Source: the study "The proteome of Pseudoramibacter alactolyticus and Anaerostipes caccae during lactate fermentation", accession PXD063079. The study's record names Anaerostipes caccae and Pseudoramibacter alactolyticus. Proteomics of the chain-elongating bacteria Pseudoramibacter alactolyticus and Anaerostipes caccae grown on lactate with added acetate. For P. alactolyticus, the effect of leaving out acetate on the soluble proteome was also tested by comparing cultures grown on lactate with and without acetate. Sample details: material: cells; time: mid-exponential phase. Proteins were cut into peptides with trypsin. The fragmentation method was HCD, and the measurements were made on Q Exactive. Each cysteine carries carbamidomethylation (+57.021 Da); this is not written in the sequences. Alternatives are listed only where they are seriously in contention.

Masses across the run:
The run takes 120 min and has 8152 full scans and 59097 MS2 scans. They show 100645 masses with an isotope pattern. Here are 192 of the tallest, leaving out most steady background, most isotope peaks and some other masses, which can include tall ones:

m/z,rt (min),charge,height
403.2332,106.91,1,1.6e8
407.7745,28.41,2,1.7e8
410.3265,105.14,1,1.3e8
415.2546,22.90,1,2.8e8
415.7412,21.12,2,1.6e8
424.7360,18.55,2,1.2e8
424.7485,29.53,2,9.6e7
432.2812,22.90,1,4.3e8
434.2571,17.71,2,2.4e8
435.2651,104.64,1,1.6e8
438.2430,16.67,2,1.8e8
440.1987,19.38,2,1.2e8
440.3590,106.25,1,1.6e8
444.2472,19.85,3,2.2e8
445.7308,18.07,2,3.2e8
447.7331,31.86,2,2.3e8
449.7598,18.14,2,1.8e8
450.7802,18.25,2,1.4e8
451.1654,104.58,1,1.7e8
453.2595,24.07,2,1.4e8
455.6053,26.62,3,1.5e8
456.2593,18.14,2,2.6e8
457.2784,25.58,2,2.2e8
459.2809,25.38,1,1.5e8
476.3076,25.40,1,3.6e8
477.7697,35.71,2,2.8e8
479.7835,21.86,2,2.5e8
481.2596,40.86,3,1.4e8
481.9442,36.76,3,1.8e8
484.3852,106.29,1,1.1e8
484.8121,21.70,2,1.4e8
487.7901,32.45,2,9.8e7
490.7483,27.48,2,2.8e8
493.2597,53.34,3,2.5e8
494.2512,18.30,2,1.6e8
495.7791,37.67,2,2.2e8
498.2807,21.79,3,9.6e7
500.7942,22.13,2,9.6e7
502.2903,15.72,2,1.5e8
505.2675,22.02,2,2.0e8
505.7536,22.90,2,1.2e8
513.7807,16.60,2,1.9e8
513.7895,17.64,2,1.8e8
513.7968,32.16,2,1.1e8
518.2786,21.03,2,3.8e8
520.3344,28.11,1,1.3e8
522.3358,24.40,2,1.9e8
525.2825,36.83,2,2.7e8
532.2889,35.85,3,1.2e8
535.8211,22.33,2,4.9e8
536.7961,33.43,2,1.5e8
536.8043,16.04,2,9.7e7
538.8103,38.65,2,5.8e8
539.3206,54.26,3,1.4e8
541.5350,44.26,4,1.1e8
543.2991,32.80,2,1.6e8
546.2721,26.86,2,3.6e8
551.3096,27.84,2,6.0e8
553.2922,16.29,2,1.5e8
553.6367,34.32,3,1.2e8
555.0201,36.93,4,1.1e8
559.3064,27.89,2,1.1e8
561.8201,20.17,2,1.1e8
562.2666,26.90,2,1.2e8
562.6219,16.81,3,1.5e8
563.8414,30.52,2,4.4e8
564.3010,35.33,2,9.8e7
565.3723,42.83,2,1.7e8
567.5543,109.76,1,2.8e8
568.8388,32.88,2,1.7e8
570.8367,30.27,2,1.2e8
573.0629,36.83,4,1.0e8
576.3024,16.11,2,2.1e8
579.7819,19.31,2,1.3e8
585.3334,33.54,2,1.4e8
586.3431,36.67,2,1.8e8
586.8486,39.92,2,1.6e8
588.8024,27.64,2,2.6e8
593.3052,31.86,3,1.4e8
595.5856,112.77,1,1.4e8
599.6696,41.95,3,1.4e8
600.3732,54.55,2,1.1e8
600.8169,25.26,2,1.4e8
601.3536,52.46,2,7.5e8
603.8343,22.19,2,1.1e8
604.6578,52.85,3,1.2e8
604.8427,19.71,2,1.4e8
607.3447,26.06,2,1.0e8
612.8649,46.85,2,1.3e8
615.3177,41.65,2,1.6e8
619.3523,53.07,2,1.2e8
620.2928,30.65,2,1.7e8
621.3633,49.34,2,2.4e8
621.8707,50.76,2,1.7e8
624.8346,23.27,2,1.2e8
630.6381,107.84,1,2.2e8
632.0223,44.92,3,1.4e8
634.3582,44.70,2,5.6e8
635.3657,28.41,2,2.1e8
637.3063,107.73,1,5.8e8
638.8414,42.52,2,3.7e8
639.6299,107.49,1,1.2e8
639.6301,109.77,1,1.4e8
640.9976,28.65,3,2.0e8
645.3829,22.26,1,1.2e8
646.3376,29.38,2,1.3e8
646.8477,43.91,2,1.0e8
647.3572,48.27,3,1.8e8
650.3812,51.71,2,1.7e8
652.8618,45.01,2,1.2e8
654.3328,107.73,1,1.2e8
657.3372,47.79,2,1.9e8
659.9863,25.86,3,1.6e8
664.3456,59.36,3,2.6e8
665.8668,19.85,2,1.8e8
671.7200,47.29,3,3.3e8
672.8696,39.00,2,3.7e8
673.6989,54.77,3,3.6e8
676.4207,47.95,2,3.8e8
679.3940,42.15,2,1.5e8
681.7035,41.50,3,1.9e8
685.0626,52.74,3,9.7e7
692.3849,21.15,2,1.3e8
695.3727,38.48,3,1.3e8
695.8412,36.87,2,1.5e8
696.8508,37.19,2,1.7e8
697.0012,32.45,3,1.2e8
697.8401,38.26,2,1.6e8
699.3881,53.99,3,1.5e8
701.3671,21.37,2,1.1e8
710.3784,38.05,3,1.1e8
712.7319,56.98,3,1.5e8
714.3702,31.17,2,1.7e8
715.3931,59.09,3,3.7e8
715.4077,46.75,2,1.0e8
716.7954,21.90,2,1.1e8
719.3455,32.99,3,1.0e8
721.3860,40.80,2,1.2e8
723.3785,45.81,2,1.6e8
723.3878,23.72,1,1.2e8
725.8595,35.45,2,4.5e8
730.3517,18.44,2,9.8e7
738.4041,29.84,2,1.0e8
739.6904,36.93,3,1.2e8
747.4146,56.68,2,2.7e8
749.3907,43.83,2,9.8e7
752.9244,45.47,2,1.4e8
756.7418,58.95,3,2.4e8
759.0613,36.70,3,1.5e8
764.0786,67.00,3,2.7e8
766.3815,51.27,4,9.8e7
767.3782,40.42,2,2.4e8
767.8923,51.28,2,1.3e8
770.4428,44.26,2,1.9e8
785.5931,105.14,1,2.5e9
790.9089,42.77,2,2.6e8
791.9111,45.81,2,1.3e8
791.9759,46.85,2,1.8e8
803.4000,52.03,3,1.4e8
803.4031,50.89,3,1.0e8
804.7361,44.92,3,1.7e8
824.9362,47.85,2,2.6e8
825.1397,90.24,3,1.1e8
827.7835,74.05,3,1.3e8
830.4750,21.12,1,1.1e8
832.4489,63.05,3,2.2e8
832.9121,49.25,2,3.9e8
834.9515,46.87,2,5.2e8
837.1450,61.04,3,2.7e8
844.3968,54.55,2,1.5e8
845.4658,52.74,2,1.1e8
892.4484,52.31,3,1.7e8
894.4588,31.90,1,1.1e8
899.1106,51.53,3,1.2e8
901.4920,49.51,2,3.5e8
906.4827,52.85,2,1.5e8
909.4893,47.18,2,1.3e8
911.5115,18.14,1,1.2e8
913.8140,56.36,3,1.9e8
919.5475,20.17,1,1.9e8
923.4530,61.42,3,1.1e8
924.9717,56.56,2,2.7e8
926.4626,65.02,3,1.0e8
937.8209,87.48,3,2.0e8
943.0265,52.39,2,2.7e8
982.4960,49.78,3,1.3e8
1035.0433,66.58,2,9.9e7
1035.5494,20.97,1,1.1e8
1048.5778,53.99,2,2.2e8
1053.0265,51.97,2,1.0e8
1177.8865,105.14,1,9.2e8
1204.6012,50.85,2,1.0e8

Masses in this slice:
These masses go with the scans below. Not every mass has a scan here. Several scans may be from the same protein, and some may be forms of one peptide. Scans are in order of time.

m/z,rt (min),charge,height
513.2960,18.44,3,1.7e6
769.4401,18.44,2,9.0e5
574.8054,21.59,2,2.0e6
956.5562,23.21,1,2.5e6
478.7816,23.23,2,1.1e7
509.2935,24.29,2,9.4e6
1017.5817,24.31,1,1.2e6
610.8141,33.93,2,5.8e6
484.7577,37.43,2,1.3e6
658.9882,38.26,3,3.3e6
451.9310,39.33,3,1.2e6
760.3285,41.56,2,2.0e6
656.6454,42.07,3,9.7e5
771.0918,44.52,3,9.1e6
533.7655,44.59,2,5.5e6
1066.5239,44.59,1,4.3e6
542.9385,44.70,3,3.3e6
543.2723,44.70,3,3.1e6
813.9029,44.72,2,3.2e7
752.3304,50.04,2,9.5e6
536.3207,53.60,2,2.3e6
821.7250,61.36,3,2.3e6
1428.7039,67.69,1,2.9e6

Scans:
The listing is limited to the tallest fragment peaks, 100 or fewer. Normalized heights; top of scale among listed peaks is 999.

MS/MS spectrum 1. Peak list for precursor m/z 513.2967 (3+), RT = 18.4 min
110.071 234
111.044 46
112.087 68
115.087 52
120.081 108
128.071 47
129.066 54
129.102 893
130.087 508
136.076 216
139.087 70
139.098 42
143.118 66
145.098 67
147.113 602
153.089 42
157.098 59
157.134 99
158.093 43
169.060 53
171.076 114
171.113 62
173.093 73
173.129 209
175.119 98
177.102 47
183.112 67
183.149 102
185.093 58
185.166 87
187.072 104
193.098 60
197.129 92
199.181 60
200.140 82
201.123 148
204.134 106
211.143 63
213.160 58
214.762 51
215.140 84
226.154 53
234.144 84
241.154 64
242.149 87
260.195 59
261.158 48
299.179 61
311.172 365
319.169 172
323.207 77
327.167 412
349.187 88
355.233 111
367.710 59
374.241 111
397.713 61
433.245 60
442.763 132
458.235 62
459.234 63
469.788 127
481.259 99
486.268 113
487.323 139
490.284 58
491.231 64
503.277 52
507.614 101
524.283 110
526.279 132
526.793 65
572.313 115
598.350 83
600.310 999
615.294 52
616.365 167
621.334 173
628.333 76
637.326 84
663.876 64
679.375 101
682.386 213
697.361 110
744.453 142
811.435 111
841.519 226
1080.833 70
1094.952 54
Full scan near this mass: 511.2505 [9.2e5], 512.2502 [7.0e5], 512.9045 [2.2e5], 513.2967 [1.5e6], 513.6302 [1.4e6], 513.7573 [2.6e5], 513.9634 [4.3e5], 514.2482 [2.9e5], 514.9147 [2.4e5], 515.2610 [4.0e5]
Best match: SLRENPPKEIGGLK, near certain, 99%
What each peak is: 600.310 b5+ | 129.102 y1-H2O+ | 147.113 y1+ | 130.087 y1-NH3+ | 841.519 y8+ | 173.129 a2+ | 616.365 y6+ | 201.123 b2+ | 744.453 y7+ | 487.323 y5+ | 526.279 b9++ | 469.788 y9++ | 572.313 a5+ | 486.268 b4+ | 374.241 y4+ | 697.361 b6+ | 507.614 parent-NH3+++ | 349.187 b6++ | 598.350 y6-H2O+ | 323.207 int PPK | 112.087 Imm-R-NH3 | 183.112 b2-H2O+ | 397.713 b7++ | 260.195 y2+

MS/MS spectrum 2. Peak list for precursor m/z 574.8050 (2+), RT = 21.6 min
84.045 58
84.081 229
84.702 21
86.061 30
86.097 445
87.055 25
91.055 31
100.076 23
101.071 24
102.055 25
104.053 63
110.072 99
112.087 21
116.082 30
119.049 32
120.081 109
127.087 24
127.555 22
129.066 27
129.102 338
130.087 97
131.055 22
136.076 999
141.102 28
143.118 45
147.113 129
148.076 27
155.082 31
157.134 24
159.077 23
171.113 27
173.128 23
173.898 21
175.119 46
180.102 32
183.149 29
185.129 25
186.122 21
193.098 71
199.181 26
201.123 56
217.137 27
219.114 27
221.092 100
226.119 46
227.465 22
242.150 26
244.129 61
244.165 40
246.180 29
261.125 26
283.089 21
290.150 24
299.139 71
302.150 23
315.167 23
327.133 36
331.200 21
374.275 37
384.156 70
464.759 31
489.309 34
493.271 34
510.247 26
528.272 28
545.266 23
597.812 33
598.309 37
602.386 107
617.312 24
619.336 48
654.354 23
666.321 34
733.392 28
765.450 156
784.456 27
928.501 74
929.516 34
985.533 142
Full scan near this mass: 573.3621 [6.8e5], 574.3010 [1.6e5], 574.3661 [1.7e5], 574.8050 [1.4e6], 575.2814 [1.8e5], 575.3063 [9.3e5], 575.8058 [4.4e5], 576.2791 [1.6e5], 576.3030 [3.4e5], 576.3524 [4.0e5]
Best match: YGYYLDKVK, near certain, 99%
What each peak is: 136.076 Imm-Y | 86.097 Imm-L/I | 129.102 y1-H2O+ | 84.081 Imm-K-NH3 | 765.450 y6+ | 985.533 y8+ | 147.113 y1+ | 602.386 y5+ | 221.092 b2+ | 130.087 y1-NH3+ | 928.501 y7+ | 193.098 a2+ | 299.139 int YY-CO | 384.156 b3+ | 244.129 int DK | 374.275 y3+ | 327.133 int YY | 493.271 y8++ | 489.309 y4+ | 464.759 y7++ | 246.180 y2+

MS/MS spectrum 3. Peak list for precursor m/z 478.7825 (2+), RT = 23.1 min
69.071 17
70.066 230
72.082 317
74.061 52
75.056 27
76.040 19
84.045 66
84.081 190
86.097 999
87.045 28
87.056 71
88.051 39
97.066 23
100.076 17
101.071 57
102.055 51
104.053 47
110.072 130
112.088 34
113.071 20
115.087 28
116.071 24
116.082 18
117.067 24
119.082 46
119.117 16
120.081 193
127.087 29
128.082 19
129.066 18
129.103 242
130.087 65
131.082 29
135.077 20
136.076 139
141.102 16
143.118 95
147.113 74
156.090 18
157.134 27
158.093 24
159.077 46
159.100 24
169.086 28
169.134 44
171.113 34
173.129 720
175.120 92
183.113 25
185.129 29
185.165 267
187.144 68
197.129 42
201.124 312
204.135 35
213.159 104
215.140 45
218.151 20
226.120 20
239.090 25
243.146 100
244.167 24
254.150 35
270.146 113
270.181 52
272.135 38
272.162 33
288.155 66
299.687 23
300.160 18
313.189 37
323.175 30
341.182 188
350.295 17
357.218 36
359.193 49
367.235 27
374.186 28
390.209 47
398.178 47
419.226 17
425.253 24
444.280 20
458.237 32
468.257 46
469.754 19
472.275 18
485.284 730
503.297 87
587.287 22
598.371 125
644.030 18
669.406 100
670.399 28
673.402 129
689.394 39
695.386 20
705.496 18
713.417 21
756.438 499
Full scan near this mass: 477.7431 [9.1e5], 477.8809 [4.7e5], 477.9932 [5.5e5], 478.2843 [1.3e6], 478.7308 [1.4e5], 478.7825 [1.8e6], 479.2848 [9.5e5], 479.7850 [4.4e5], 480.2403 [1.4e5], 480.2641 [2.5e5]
Best match: SLSALPVGGR, near certain, 99%
What each peak is: 86.097 Imm-L/I | 485.284 y5+ | 173.129 a2+ | 756.438 y8+ | 72.082 Imm-V | 201.124 b2+ | 70.066 Imm-P | 341.182 b4-H2O+ | 598.371 y6+ | 270.146 b3-H2O+ | 243.146 y5++ | 669.406 y7+ | 175.120 y1+ | 288.155 b3+ | 359.193 b4+ | 468.257 y5-NH3+ | 159.077 int SA | 169.134 int PV-CO | 197.129 int PV | 272.135 y3-NH3+ | 254.150 int PVG | 112.088 Imm-R-NH3 | 272.162 int LSA | 131.082 int SA-CO | 185.129 int AL | 157.134 int AL-CO | 367.235 int LPVG | 183.113 b2-H2O+ | 158.093 y1-NH3+ | 299.687 y6++ | 444.280 a5+ | 472.275 b5+

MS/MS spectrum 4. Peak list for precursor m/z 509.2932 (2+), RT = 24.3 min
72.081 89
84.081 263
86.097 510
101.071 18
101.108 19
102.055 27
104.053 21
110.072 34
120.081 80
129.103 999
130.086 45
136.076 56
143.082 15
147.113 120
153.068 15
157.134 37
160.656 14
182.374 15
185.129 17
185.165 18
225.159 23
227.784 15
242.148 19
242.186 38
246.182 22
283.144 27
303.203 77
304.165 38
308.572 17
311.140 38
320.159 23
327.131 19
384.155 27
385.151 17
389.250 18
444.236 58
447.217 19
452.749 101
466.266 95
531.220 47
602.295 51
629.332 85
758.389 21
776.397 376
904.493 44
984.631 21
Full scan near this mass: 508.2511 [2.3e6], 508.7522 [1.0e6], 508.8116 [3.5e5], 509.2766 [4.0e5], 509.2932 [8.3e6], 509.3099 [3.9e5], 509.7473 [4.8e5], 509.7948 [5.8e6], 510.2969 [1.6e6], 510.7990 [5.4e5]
Best match: IKFYYGVK, near certain, 99%
What each peak is: 129.103 y1-H2O+ | 86.097 Imm-L/I | 776.397 y6+ | 84.081 Imm-K-NH3 | 147.113 y1+ | 452.749 y7++ | 466.266 y4+ | 72.081 Imm-V | 629.332 y5+ | 120.081 Imm-F | 303.203 y3+ | 444.236 y7-NH3++ | 136.076 Imm-Y | 602.295 int KFYY | 531.220 int FYYG | 130.086 y1-NH3+ | 904.493 y7+ | 242.186 b2+ | 311.140 int FY | 384.155 int YYG | 283.144 int FY-CO | 225.159 b2-NH3+ | 320.159 int YGV | 246.182 y2+ | 101.108 Imm-K | 389.250 b3+

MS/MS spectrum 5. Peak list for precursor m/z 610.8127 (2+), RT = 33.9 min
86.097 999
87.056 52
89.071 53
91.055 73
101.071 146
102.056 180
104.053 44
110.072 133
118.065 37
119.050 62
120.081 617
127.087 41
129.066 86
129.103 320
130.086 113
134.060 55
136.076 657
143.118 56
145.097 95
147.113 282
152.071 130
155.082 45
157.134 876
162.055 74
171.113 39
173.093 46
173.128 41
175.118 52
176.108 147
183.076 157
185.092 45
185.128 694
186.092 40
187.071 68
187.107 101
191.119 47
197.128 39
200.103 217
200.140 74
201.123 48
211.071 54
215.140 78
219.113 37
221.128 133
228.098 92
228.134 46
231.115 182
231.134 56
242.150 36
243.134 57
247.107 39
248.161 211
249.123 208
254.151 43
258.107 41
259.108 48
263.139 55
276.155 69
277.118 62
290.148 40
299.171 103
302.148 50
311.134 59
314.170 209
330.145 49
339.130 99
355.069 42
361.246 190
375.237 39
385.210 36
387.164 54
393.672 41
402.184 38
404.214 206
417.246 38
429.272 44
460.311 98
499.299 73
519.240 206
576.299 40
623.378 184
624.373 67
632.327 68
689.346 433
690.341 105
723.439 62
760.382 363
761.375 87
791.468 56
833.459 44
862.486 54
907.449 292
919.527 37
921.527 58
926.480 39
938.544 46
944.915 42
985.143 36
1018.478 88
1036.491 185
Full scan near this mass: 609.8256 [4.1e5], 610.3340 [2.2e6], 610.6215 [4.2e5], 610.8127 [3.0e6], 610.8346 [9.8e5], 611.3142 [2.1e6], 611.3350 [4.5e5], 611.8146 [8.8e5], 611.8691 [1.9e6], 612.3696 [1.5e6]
Best match: ALEFAGLDGAEK, near certain, 99%
What each peak is: 86.097 Imm-L/I | 157.134 a2+ | 185.128 b2+ | 120.081 Imm-F | 689.346 y7+ | 760.382 y8+ | 129.103 y1-H2O+ | 907.449 y9+ | 147.113 y1+ | 314.170 b3+ | 249.123 int EF-CO | 404.214 y4+ | 519.240 y5+ | 1036.491 y10+ | 102.056 Imm-E | 101.071 int AG-CO | 130.086 y1-NH3+ | 1018.478 y10-H2O+ | 129.066 int AG | 215.140 int LE-CO | 276.155 y2+ | 632.327 y6+ | 277.118 int EF | 243.134 int LE | 143.118 int GL-CO | 259.108 int EF-H2O | 191.119 int FA-CO | 258.107 int GAE | 171.113 int GL | 219.113 int FA | 242.150 int AGL

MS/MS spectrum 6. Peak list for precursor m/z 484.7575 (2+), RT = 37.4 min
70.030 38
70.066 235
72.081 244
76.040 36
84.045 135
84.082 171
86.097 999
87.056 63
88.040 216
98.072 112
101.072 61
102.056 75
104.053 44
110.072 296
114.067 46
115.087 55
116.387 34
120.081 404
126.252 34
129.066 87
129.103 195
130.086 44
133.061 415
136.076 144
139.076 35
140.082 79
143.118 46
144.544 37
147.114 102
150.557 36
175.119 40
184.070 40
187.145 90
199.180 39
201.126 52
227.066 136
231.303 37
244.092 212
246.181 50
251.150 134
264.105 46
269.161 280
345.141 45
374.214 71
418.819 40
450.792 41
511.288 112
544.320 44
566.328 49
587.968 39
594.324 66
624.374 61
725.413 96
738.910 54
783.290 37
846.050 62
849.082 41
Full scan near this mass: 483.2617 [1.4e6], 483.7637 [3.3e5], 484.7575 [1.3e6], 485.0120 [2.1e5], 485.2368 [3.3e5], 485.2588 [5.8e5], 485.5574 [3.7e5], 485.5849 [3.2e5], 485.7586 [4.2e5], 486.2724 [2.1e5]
Best match: DQTIELHL, very likely, 95%
What each peak is: 86.097 Imm-L/I | 110.072 Imm-H | 269.161 y2+ | 88.040 a1+ | 244.092 b2+ | 227.066 b2-NH3+ | 84.045 Imm-E-H2O | 251.150 y2-H2O+ | 511.288 y4+ | 725.413 y6+ | 102.056 Imm-E | 624.374 y5+ | 101.072 Imm-Q | 345.141 b3+

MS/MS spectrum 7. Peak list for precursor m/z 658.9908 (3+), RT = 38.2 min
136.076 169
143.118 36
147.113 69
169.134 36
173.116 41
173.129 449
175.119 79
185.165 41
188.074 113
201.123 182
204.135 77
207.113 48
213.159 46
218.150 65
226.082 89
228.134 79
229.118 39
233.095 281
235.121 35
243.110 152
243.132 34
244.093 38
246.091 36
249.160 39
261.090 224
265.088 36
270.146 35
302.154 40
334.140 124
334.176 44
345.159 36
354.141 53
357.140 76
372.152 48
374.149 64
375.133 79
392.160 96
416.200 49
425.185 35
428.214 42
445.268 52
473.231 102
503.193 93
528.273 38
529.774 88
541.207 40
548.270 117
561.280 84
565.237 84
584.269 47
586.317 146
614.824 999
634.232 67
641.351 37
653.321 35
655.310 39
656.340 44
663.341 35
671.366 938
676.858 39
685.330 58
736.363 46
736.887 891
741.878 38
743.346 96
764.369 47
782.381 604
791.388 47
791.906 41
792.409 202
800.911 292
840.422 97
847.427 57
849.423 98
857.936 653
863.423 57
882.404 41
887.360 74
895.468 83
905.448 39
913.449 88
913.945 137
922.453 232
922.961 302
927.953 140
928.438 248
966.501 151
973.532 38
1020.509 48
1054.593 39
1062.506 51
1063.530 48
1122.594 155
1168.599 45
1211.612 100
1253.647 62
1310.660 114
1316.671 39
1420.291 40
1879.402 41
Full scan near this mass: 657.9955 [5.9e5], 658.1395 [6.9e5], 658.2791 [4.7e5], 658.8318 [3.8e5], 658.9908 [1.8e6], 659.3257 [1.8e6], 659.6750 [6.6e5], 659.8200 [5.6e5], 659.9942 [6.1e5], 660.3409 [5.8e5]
Best match: MENQMLGLINAGEENRR, near certain, 99%
What each peak is: 614.824 y11++ | 671.366 y12++ | 736.887 y13++ | 857.936 y15++ | 922.961 y16++ isotope | 800.911 y14++ | 233.095 a2+ | 922.453 y16++ | 261.090 b2+ | 792.409 y14-NH3++ | 243.110 int NQ | 586.317 y10++ | 913.945 y16-NH3++ | 473.231 y8++ | 1211.612 y11-NH3+ | 849.423 y15-NH3++ | 743.346 y6-NH3+ | 503.193 b4+ | 226.082 int EN-H2O | 913.449 y16-H2O++ | 529.774 y9++ | 228.134 int IN | 175.119 y1+ | 375.133 b3+ | 634.232 b5+ | 374.149 int NQM | 354.141 int ENQ-H2O | 445.268 y3+ | 372.152 int ENQ | 791.906 y14-H2O++ | 302.154 int MLG | 244.093 int EN
Likely also present: TVSTYLGMGVAIPHGTGDAK/3 at m/z 659.00, with 147.113 y1+ | 201.123 b2+ | 218.150 y2+ | 548.270 y6+ | 685.330 y7+ | 782.381 y8+ | 895.468 y9+ | 966.501 y10+ | 1122.594 y12+ | 1310.660 y14+

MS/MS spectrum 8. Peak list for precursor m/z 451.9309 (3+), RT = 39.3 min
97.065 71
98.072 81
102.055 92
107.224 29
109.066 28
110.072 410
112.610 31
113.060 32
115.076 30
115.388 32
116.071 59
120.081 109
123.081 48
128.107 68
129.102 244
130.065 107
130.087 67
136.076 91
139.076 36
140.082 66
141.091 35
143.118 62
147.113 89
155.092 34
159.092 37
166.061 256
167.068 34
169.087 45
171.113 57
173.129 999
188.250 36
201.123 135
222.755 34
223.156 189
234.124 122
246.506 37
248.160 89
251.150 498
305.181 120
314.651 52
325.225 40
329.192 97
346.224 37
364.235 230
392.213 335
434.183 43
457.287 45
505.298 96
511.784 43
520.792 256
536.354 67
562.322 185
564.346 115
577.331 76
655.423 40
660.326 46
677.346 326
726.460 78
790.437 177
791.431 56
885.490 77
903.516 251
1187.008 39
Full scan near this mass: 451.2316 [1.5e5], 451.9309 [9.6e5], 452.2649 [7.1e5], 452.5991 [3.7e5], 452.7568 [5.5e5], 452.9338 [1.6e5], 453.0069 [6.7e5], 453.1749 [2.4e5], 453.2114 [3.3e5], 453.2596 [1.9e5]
Best match: SLIHLLN(deam)GLSGTK, near certain, 99%
What each peak is: 173.129 a2+ | 251.150 int IH | 110.072 Imm-H | 392.213 y4+ | 677.346 y7+ | 520.792 y10++ | 903.516 y9+ | 129.102 y1-H2O+ | 364.235 int LIH | 223.156 int IH-CO | 562.322 y6+ | 790.437 y8+ | 201.123 b2+ | 305.181 y3+ | 564.346 b5+ | 505.298 y5+ | 147.113 y1+ | 248.160 y2+ | 577.331 y11++ | 130.087 y1-NH3+ | 536.354 a5+ | 143.118 int GL-CO | 116.071 y2-NH3++ | 171.113 int GL | 660.326 y7-NH3+ | 511.784 y10-H2O++

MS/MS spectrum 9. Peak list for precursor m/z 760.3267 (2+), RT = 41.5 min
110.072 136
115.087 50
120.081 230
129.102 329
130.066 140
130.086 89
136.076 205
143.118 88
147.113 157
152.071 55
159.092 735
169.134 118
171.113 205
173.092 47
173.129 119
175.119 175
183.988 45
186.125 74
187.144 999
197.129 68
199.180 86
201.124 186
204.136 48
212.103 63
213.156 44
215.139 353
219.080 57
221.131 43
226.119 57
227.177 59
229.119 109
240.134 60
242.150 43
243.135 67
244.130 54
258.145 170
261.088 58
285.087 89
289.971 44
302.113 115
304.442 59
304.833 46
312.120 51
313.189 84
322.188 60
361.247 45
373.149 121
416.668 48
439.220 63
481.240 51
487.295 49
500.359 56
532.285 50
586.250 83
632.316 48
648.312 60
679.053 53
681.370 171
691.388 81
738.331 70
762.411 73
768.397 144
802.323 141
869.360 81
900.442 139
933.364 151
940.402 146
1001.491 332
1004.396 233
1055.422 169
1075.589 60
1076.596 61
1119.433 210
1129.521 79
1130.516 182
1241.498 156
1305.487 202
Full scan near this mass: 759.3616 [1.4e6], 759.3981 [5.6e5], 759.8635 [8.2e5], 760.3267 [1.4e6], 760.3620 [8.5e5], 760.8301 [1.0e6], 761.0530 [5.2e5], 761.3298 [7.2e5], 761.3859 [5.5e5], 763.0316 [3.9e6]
Best match: TLWDAMTDM(ox)YEK, near certain, 99%
What each peak is: 187.144 a2+ | 159.092 Imm-W | 215.139 b2+ | 129.102 y1-H2O+ | 1004.396 y8+ | 1119.433 y9+ | 136.076 Imm-Y | 1305.487 y10+ | 258.145 y2-H2O+ | 147.113 y1+ | 933.364 y7+ | 940.402 y8-CH4SO+ | 802.323 y6+ | 373.149 int WDA | 130.086 y1-NH3+ | 586.250 y4+ | 869.360 y7-CH4SO+ | 738.331 y6-CH4SO+ | 197.129 b2-H2O+ | 439.220 y3+

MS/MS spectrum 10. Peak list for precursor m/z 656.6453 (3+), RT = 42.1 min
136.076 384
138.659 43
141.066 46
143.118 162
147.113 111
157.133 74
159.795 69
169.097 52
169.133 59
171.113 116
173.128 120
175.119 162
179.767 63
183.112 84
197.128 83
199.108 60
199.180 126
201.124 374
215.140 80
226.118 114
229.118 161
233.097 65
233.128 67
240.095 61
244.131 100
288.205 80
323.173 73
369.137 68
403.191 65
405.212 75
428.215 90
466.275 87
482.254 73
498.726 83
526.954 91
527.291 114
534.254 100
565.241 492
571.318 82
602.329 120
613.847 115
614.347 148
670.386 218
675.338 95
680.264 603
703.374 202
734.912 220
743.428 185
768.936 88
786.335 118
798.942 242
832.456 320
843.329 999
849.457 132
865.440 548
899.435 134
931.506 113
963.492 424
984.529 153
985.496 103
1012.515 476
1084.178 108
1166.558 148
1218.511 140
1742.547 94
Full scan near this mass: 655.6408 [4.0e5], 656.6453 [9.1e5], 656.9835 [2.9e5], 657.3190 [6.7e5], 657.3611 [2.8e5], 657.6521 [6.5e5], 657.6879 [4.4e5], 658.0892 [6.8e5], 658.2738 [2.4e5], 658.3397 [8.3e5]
Best match: IIASHDLDFIYDTCER, very likely, 90%
What each peak is: 843.329 y6+ | 680.264 y5+ | 865.440 b8+ | 565.241 y4+ | 1012.515 b9+ | 136.076 Imm-Y | 175.119 y1+ | 1218.511 y9+ | 199.180 a2+

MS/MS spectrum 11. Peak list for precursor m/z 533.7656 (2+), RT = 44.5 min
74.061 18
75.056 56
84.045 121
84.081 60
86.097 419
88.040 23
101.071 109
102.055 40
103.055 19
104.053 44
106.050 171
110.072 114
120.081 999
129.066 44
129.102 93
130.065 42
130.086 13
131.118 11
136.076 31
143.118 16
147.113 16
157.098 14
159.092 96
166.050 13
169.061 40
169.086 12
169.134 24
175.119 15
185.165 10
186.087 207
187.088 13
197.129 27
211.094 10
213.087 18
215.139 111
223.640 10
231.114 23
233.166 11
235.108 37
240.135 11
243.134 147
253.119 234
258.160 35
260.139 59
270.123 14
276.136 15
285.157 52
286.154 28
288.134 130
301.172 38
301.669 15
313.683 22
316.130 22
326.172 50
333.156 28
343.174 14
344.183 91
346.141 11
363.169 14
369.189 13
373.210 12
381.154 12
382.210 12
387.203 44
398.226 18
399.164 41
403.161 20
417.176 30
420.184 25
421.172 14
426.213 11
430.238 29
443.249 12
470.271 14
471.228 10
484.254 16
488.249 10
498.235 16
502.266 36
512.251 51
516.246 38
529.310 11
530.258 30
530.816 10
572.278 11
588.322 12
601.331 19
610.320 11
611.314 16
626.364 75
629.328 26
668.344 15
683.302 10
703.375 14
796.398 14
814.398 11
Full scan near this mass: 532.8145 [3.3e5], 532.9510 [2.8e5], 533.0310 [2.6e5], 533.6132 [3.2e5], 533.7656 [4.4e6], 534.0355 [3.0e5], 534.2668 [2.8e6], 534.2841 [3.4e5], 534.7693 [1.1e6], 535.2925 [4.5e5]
Best match: IETWVGQFS, near certain, 99%
What each peak is: 120.081 Imm-F | 86.097 Imm-L/I | 253.119 y2+ | 186.087 int GQ | 106.050 y1+ | 243.134 b2+ | 288.134 int TW | 84.045 Imm-E-H2O | 215.139 a2+ | 101.071 Imm-Q | 159.092 Imm-W | 129.102 int VG-CO | 344.183 b3+ | 260.139 int TW-CO | 285.157 int VGQ | 512.251 b4-H2O+ | 326.172 b3-H2O+ | 387.203 int TWV | 399.164 int ETW-H2O | 102.055 Imm-E | 516.246 int ETWV | 235.108 y2-H2O+ | 502.266 a4+ | 258.160 int WV-CO | 417.176 int ETW | 530.258 b4+ | 333.156 int GQF | 286.154 int WV | 629.328 b5+ | 420.184 y4-H2O+ | 88.040 y1-H2O+ | 601.331 a5+ | 74.061 Imm-T | 611.314 b5-H2O+ | 276.136 int QF | 668.344 b6-H2O+ | 421.172 y4-NH3+ | 363.169 y3-H2O+ | 270.123 int TW-H2O | 796.398 b7-H2O+ | 157.098 int VG | 343.174 int WVG | 814.398 b7+

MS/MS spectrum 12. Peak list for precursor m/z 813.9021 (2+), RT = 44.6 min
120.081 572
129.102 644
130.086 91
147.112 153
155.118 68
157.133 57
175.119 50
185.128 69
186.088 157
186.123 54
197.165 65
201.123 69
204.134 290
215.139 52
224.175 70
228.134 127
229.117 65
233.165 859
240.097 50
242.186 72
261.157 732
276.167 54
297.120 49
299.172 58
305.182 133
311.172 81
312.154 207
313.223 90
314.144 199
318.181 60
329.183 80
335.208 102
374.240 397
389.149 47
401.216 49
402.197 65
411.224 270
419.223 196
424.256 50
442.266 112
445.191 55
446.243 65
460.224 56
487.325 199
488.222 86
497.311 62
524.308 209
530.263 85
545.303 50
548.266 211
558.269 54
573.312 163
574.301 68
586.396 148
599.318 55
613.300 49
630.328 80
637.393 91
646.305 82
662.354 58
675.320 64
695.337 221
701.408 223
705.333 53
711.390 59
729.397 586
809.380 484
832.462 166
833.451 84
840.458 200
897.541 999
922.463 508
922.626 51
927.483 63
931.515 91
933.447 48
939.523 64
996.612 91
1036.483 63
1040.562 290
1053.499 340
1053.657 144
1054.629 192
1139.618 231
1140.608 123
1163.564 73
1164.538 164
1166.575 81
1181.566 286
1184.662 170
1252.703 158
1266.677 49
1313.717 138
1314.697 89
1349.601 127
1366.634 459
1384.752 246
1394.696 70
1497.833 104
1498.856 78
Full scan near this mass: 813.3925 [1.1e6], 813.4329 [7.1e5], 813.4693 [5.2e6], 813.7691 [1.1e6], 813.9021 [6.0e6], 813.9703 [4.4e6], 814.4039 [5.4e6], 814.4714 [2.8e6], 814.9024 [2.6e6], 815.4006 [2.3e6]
Best match: FIGQQMLNFENTGK, near certain, 99%
What each peak is: 233.165 a2+ | 261.157 b2+ | 129.102 y1-H2O+ | 120.081 Imm-F | 922.463 y8+ | 809.380 y7+ | 1366.634 y12+ | 1053.499 y9+ | 204.134 y2+ | 1181.566 y10+ | 695.337 y6+ | 548.266 y5+ | 314.144 int GQQ | 419.223 y4+ | 1164.538 y10-NH3+ | 186.088 int GQ | 147.112 y1+ | 305.182 y3+ | 228.134 int LN | 1349.601 y12-NH3+ | 130.086 y1-NH3+ | 530.263 y5-H2O+ | 646.305 y11-H2O++ | 1163.564 y10-H2O+ | 574.301 b5+ | 446.243 b4+ | 402.197 y4-NH3+ | 675.320 y12-NH3++ | 1036.483 y9-NH3+ | 318.181 b3+ | 299.172 int IGQ | 186.123 y2-H2O+ | 705.333 b6+ | 401.216 y4-H2O+

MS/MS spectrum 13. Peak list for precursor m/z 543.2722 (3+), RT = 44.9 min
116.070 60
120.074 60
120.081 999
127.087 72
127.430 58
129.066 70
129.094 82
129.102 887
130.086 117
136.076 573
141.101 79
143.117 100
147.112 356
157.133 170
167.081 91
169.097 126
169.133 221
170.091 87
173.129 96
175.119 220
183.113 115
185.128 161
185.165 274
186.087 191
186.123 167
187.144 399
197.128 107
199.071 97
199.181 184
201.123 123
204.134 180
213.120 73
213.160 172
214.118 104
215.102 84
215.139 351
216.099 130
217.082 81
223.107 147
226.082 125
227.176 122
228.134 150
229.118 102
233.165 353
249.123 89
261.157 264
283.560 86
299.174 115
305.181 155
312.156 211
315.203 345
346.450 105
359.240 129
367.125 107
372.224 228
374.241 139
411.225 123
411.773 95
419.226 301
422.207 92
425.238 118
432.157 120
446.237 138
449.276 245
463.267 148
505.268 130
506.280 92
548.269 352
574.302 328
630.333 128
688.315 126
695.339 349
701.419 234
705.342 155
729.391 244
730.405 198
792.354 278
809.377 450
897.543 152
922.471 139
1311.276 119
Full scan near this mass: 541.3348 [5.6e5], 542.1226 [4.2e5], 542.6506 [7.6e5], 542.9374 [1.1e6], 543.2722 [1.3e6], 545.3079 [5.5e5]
Best match: FIGQQMLNFENTGK picked at isotope +1, near certain, 99%
What each peak is: 120.081 Imm-F | 129.102 y1-H2O+ | 809.377 y7+ | 147.112 y1+ | 233.165 a2+ | 548.269 y5+ | 695.339 y6+ | 574.302 b5+ | 419.226 y4+ | 792.354 y7-NH3+ | 261.157 b2+ | 204.134 y2+ | 186.123 y2-H2O+ | 305.181 y3+ | 705.342 b6+ | 922.471 y8+ | 446.237 b4+ | 688.315 b6-NH3+ | 130.086 y1-NH3+ | 299.174 int IGQ

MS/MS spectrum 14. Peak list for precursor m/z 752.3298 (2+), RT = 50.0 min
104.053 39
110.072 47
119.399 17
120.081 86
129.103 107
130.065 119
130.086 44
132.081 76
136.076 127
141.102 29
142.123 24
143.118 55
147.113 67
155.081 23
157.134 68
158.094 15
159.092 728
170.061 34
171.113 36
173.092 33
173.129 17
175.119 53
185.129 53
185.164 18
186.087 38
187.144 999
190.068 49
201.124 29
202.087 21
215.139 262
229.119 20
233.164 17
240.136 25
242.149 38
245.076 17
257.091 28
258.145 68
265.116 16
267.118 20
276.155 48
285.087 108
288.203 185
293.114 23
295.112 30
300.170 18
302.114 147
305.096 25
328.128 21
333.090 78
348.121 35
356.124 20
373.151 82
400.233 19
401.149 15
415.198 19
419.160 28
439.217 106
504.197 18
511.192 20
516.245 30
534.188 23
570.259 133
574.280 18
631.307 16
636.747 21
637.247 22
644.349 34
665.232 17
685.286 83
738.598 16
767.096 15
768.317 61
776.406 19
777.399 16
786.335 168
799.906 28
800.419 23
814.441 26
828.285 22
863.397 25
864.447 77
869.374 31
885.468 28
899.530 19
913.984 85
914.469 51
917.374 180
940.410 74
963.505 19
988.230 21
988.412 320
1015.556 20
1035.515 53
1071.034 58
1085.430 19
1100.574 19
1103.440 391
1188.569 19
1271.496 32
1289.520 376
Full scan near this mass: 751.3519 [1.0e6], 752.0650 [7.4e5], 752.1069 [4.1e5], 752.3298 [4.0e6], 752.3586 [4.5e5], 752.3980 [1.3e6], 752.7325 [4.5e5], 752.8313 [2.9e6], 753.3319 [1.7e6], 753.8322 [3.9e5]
Compared with scan 9, the neutral mass is about 15.99 Da lighter. Recurring here: scan 9's b2+, y1+ and y3+. Shifted by that mass: that scan's y4+ to 570.259, y6+ to 786.335, y7+ to 917.374, y8+ to 988.412, y9+ to 1103.440.
Best match: TLWDAMTDMYEK, near certain, 99%
What each peak is: 187.144 a2+ | 159.092 Imm-W | 1103.440 y9+ | 1289.520 y10+ | 988.412 y8+ | 215.139 b2+ | 917.374 y7+ | 786.335 y6+ | 302.114 int WD | 570.259 y4+ | 136.076 Imm-Y | 129.103 y1-H2O+ | 439.217 y3+ | 685.286 y5+ | 373.151 int WDA | 258.145 y2-H2O+ | 147.113 y1+ | 768.317 y6-H2O+ | 276.155 y2+ | 130.086 y1-NH3+ | 104.053 Imm-M | 348.121 int MTD | 1271.496 y10-H2O+ | 295.112 int MY | 516.245 b4+ | 419.160 int DAMT | 293.114 int YE | 637.247 y10-NH3++ isotope | 636.747 y10-NH3++ | 267.118 int MY-CO | 1085.430 y9-H2O+ | 415.198 int LWD | 300.170 int LW | 265.116 int YE-CO

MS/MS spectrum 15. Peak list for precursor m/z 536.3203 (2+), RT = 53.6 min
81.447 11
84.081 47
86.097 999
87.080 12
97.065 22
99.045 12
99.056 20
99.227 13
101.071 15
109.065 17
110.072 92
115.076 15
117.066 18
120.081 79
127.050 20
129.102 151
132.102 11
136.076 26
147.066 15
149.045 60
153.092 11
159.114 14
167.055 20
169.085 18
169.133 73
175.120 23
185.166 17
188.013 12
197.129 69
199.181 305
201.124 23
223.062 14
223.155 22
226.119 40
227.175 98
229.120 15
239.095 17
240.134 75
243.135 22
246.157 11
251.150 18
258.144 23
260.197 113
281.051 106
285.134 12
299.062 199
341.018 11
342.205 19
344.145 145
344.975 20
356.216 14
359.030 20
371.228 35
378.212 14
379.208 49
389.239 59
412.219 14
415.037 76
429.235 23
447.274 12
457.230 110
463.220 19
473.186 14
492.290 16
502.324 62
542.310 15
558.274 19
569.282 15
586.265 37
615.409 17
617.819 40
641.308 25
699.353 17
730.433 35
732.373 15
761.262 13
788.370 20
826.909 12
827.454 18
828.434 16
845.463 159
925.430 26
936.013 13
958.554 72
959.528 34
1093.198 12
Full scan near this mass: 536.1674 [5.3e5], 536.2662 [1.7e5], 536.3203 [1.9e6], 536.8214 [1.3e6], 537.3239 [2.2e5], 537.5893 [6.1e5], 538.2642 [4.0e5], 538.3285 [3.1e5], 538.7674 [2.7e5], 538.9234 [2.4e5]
Best match: ILDDILEKL, near certain, 99%
What each peak is: 86.097 Imm-L/I | 199.181 a2+ | 845.463 y7+ | 344.145 int LDD | 260.197 y2+ | 457.230 b4+ | 227.175 b2+ | 240.134 int EK-H2O | 958.554 y8+ | 502.324 y4+ | 389.239 y3+ | 84.081 Imm-K-NH3 | 730.433 y6+ | 371.228 y3-H2O+ | 201.124 int LD-CO | 429.235 a4+ | 258.144 int EK | 243.135 int LE | 342.205 b3+ | 827.454 y7-H2O+ | 615.409 y5+ | 828.434 y7-NH3+ | 229.120 int LD | 356.216 int ILE | 132.102 y1+

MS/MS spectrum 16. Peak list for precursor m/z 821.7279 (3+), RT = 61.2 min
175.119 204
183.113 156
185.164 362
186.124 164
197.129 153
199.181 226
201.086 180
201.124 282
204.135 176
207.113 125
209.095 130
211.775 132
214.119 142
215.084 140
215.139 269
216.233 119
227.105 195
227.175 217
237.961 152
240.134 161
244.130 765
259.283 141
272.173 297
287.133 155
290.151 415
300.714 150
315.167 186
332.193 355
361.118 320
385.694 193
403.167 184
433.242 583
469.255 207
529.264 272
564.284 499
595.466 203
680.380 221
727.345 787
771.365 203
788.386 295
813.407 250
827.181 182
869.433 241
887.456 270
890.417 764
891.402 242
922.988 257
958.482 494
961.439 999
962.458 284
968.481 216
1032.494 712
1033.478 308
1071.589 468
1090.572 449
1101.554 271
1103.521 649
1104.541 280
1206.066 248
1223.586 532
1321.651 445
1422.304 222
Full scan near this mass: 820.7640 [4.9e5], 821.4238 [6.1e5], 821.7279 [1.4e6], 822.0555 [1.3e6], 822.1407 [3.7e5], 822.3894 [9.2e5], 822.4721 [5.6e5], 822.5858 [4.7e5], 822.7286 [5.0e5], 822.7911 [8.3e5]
Best match: DKDAVSATVALCEAAAYYMTQGK, near certain, 99%
What each peak is: 961.439 y8+ | 727.345 y6+ | 244.130 b2+ | 890.417 y7+ | 1032.494 y9+ | 1103.521 y10+ | 433.242 y4+ | 564.284 y5+ | 958.482 b10+ | 1071.589 b11+ | 332.193 y3+ | 361.118 int CEA | 788.386 b8+ | 201.124 int TV | 529.264 b5+ | 887.456 b9+ | 869.433 b9-H2O+ | 771.365 b8-NH3+ | 227.105 b2-NH3+ | 385.694 b8-H2O++ | 315.167 y3-NH3+ | 403.167 int LCE | 201.086 int EA | 204.135 y2+ | 186.124 y2-H2O+ | 183.113 int TV-H2O | 214.119 int AAA

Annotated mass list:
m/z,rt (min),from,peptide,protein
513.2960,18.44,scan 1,SLRENPPKEIGGLK,Phosphoglucomutase (B0MH89)
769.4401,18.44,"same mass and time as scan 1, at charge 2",SLRENPPKEIGGLK,Phosphoglucomutase (B0MH89)
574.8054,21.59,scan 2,YGYYLDKVK,Phosphoglucomutase (B0MH89)
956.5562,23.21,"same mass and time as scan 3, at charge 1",SLSALPVGGR,glgD
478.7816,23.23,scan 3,SLSALPVGGR,glgD
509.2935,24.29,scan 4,IKFYYGVK,Phosphoglucomutase (B0MH89)
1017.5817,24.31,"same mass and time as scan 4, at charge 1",IKFYYGVK,Phosphoglucomutase (B0MH89)
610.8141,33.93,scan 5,ALEFAGLDGAEK,Phosphoglucomutase (B0MH89)
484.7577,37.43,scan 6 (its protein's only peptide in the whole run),DQTIELHL,Cytidine and deoxycytidylate deaminase zinc-binding region (B0MH08) (rests on one peptide)
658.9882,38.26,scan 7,MENQMLGLINAGEENRR,glgD
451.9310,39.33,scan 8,SLIHLLN(deam)GLSGTK,"ABC transporter, ATP-binding protein (B0MEE2)"
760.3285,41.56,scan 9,TLWDAMTDM(ox)YEK,Phosphoglucomutase (B0MH89)
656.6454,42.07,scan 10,IIASHDLDFIYDTCER,"ABC transporter, ATP-binding protein (B0MEE2)"
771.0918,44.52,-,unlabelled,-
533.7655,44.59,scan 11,IETWVGQFS,Phosphoglucomutase (B0MH89)
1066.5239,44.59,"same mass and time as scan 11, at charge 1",IETWVGQFS,Phosphoglucomutase (B0MH89)
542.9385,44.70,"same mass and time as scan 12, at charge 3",FIGQQMLNFENTGK,Phosphoglucomutase (B0MH89)
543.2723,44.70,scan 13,FIGQQMLNFENTGK picked at isotope +1,Phosphoglucomutase (B0MH89)
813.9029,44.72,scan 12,FIGQQMLNFENTGK,Phosphoglucomutase (B0MH89)
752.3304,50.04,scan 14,TLWDAMTDMYEK,Phosphoglucomutase (B0MH89)
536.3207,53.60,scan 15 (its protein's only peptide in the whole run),ILDDILEKL,Oxidoreductase (B0MA04) (rests on one peptide)
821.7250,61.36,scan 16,DKDAVSATVALCEAAAYYMTQGK,Phosphoglucomutase (B0MH89)
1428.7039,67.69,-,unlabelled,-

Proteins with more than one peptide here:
- Scans 1, 2, 4, 5, 9, 11, 12, 13, 14 and 16: 8 peptides of Phosphoglucomutase (ANACAC_02851, B0MH89, Anaerostipes caccae). These scans cover residues 384-397, 418-473, 480-493, 545-552 and 566-574 of its 574 residues.
- Scans 3 and 7: 2 peptides of Glucose-1-phosphate adenylyltransferase, GlgD subunit (glgD, B0M9V9, Anaerostipes caccae). These scans cover residues 1-17 and 26-35 of its 377 residues.
- Scans 8 and 10: 2 peptides of ABC transporter, ATP-binding protein (ANACAC_01937, B0MEE2, Anaerostipes caccae). These scans cover residues 180-208 of its 249 residues.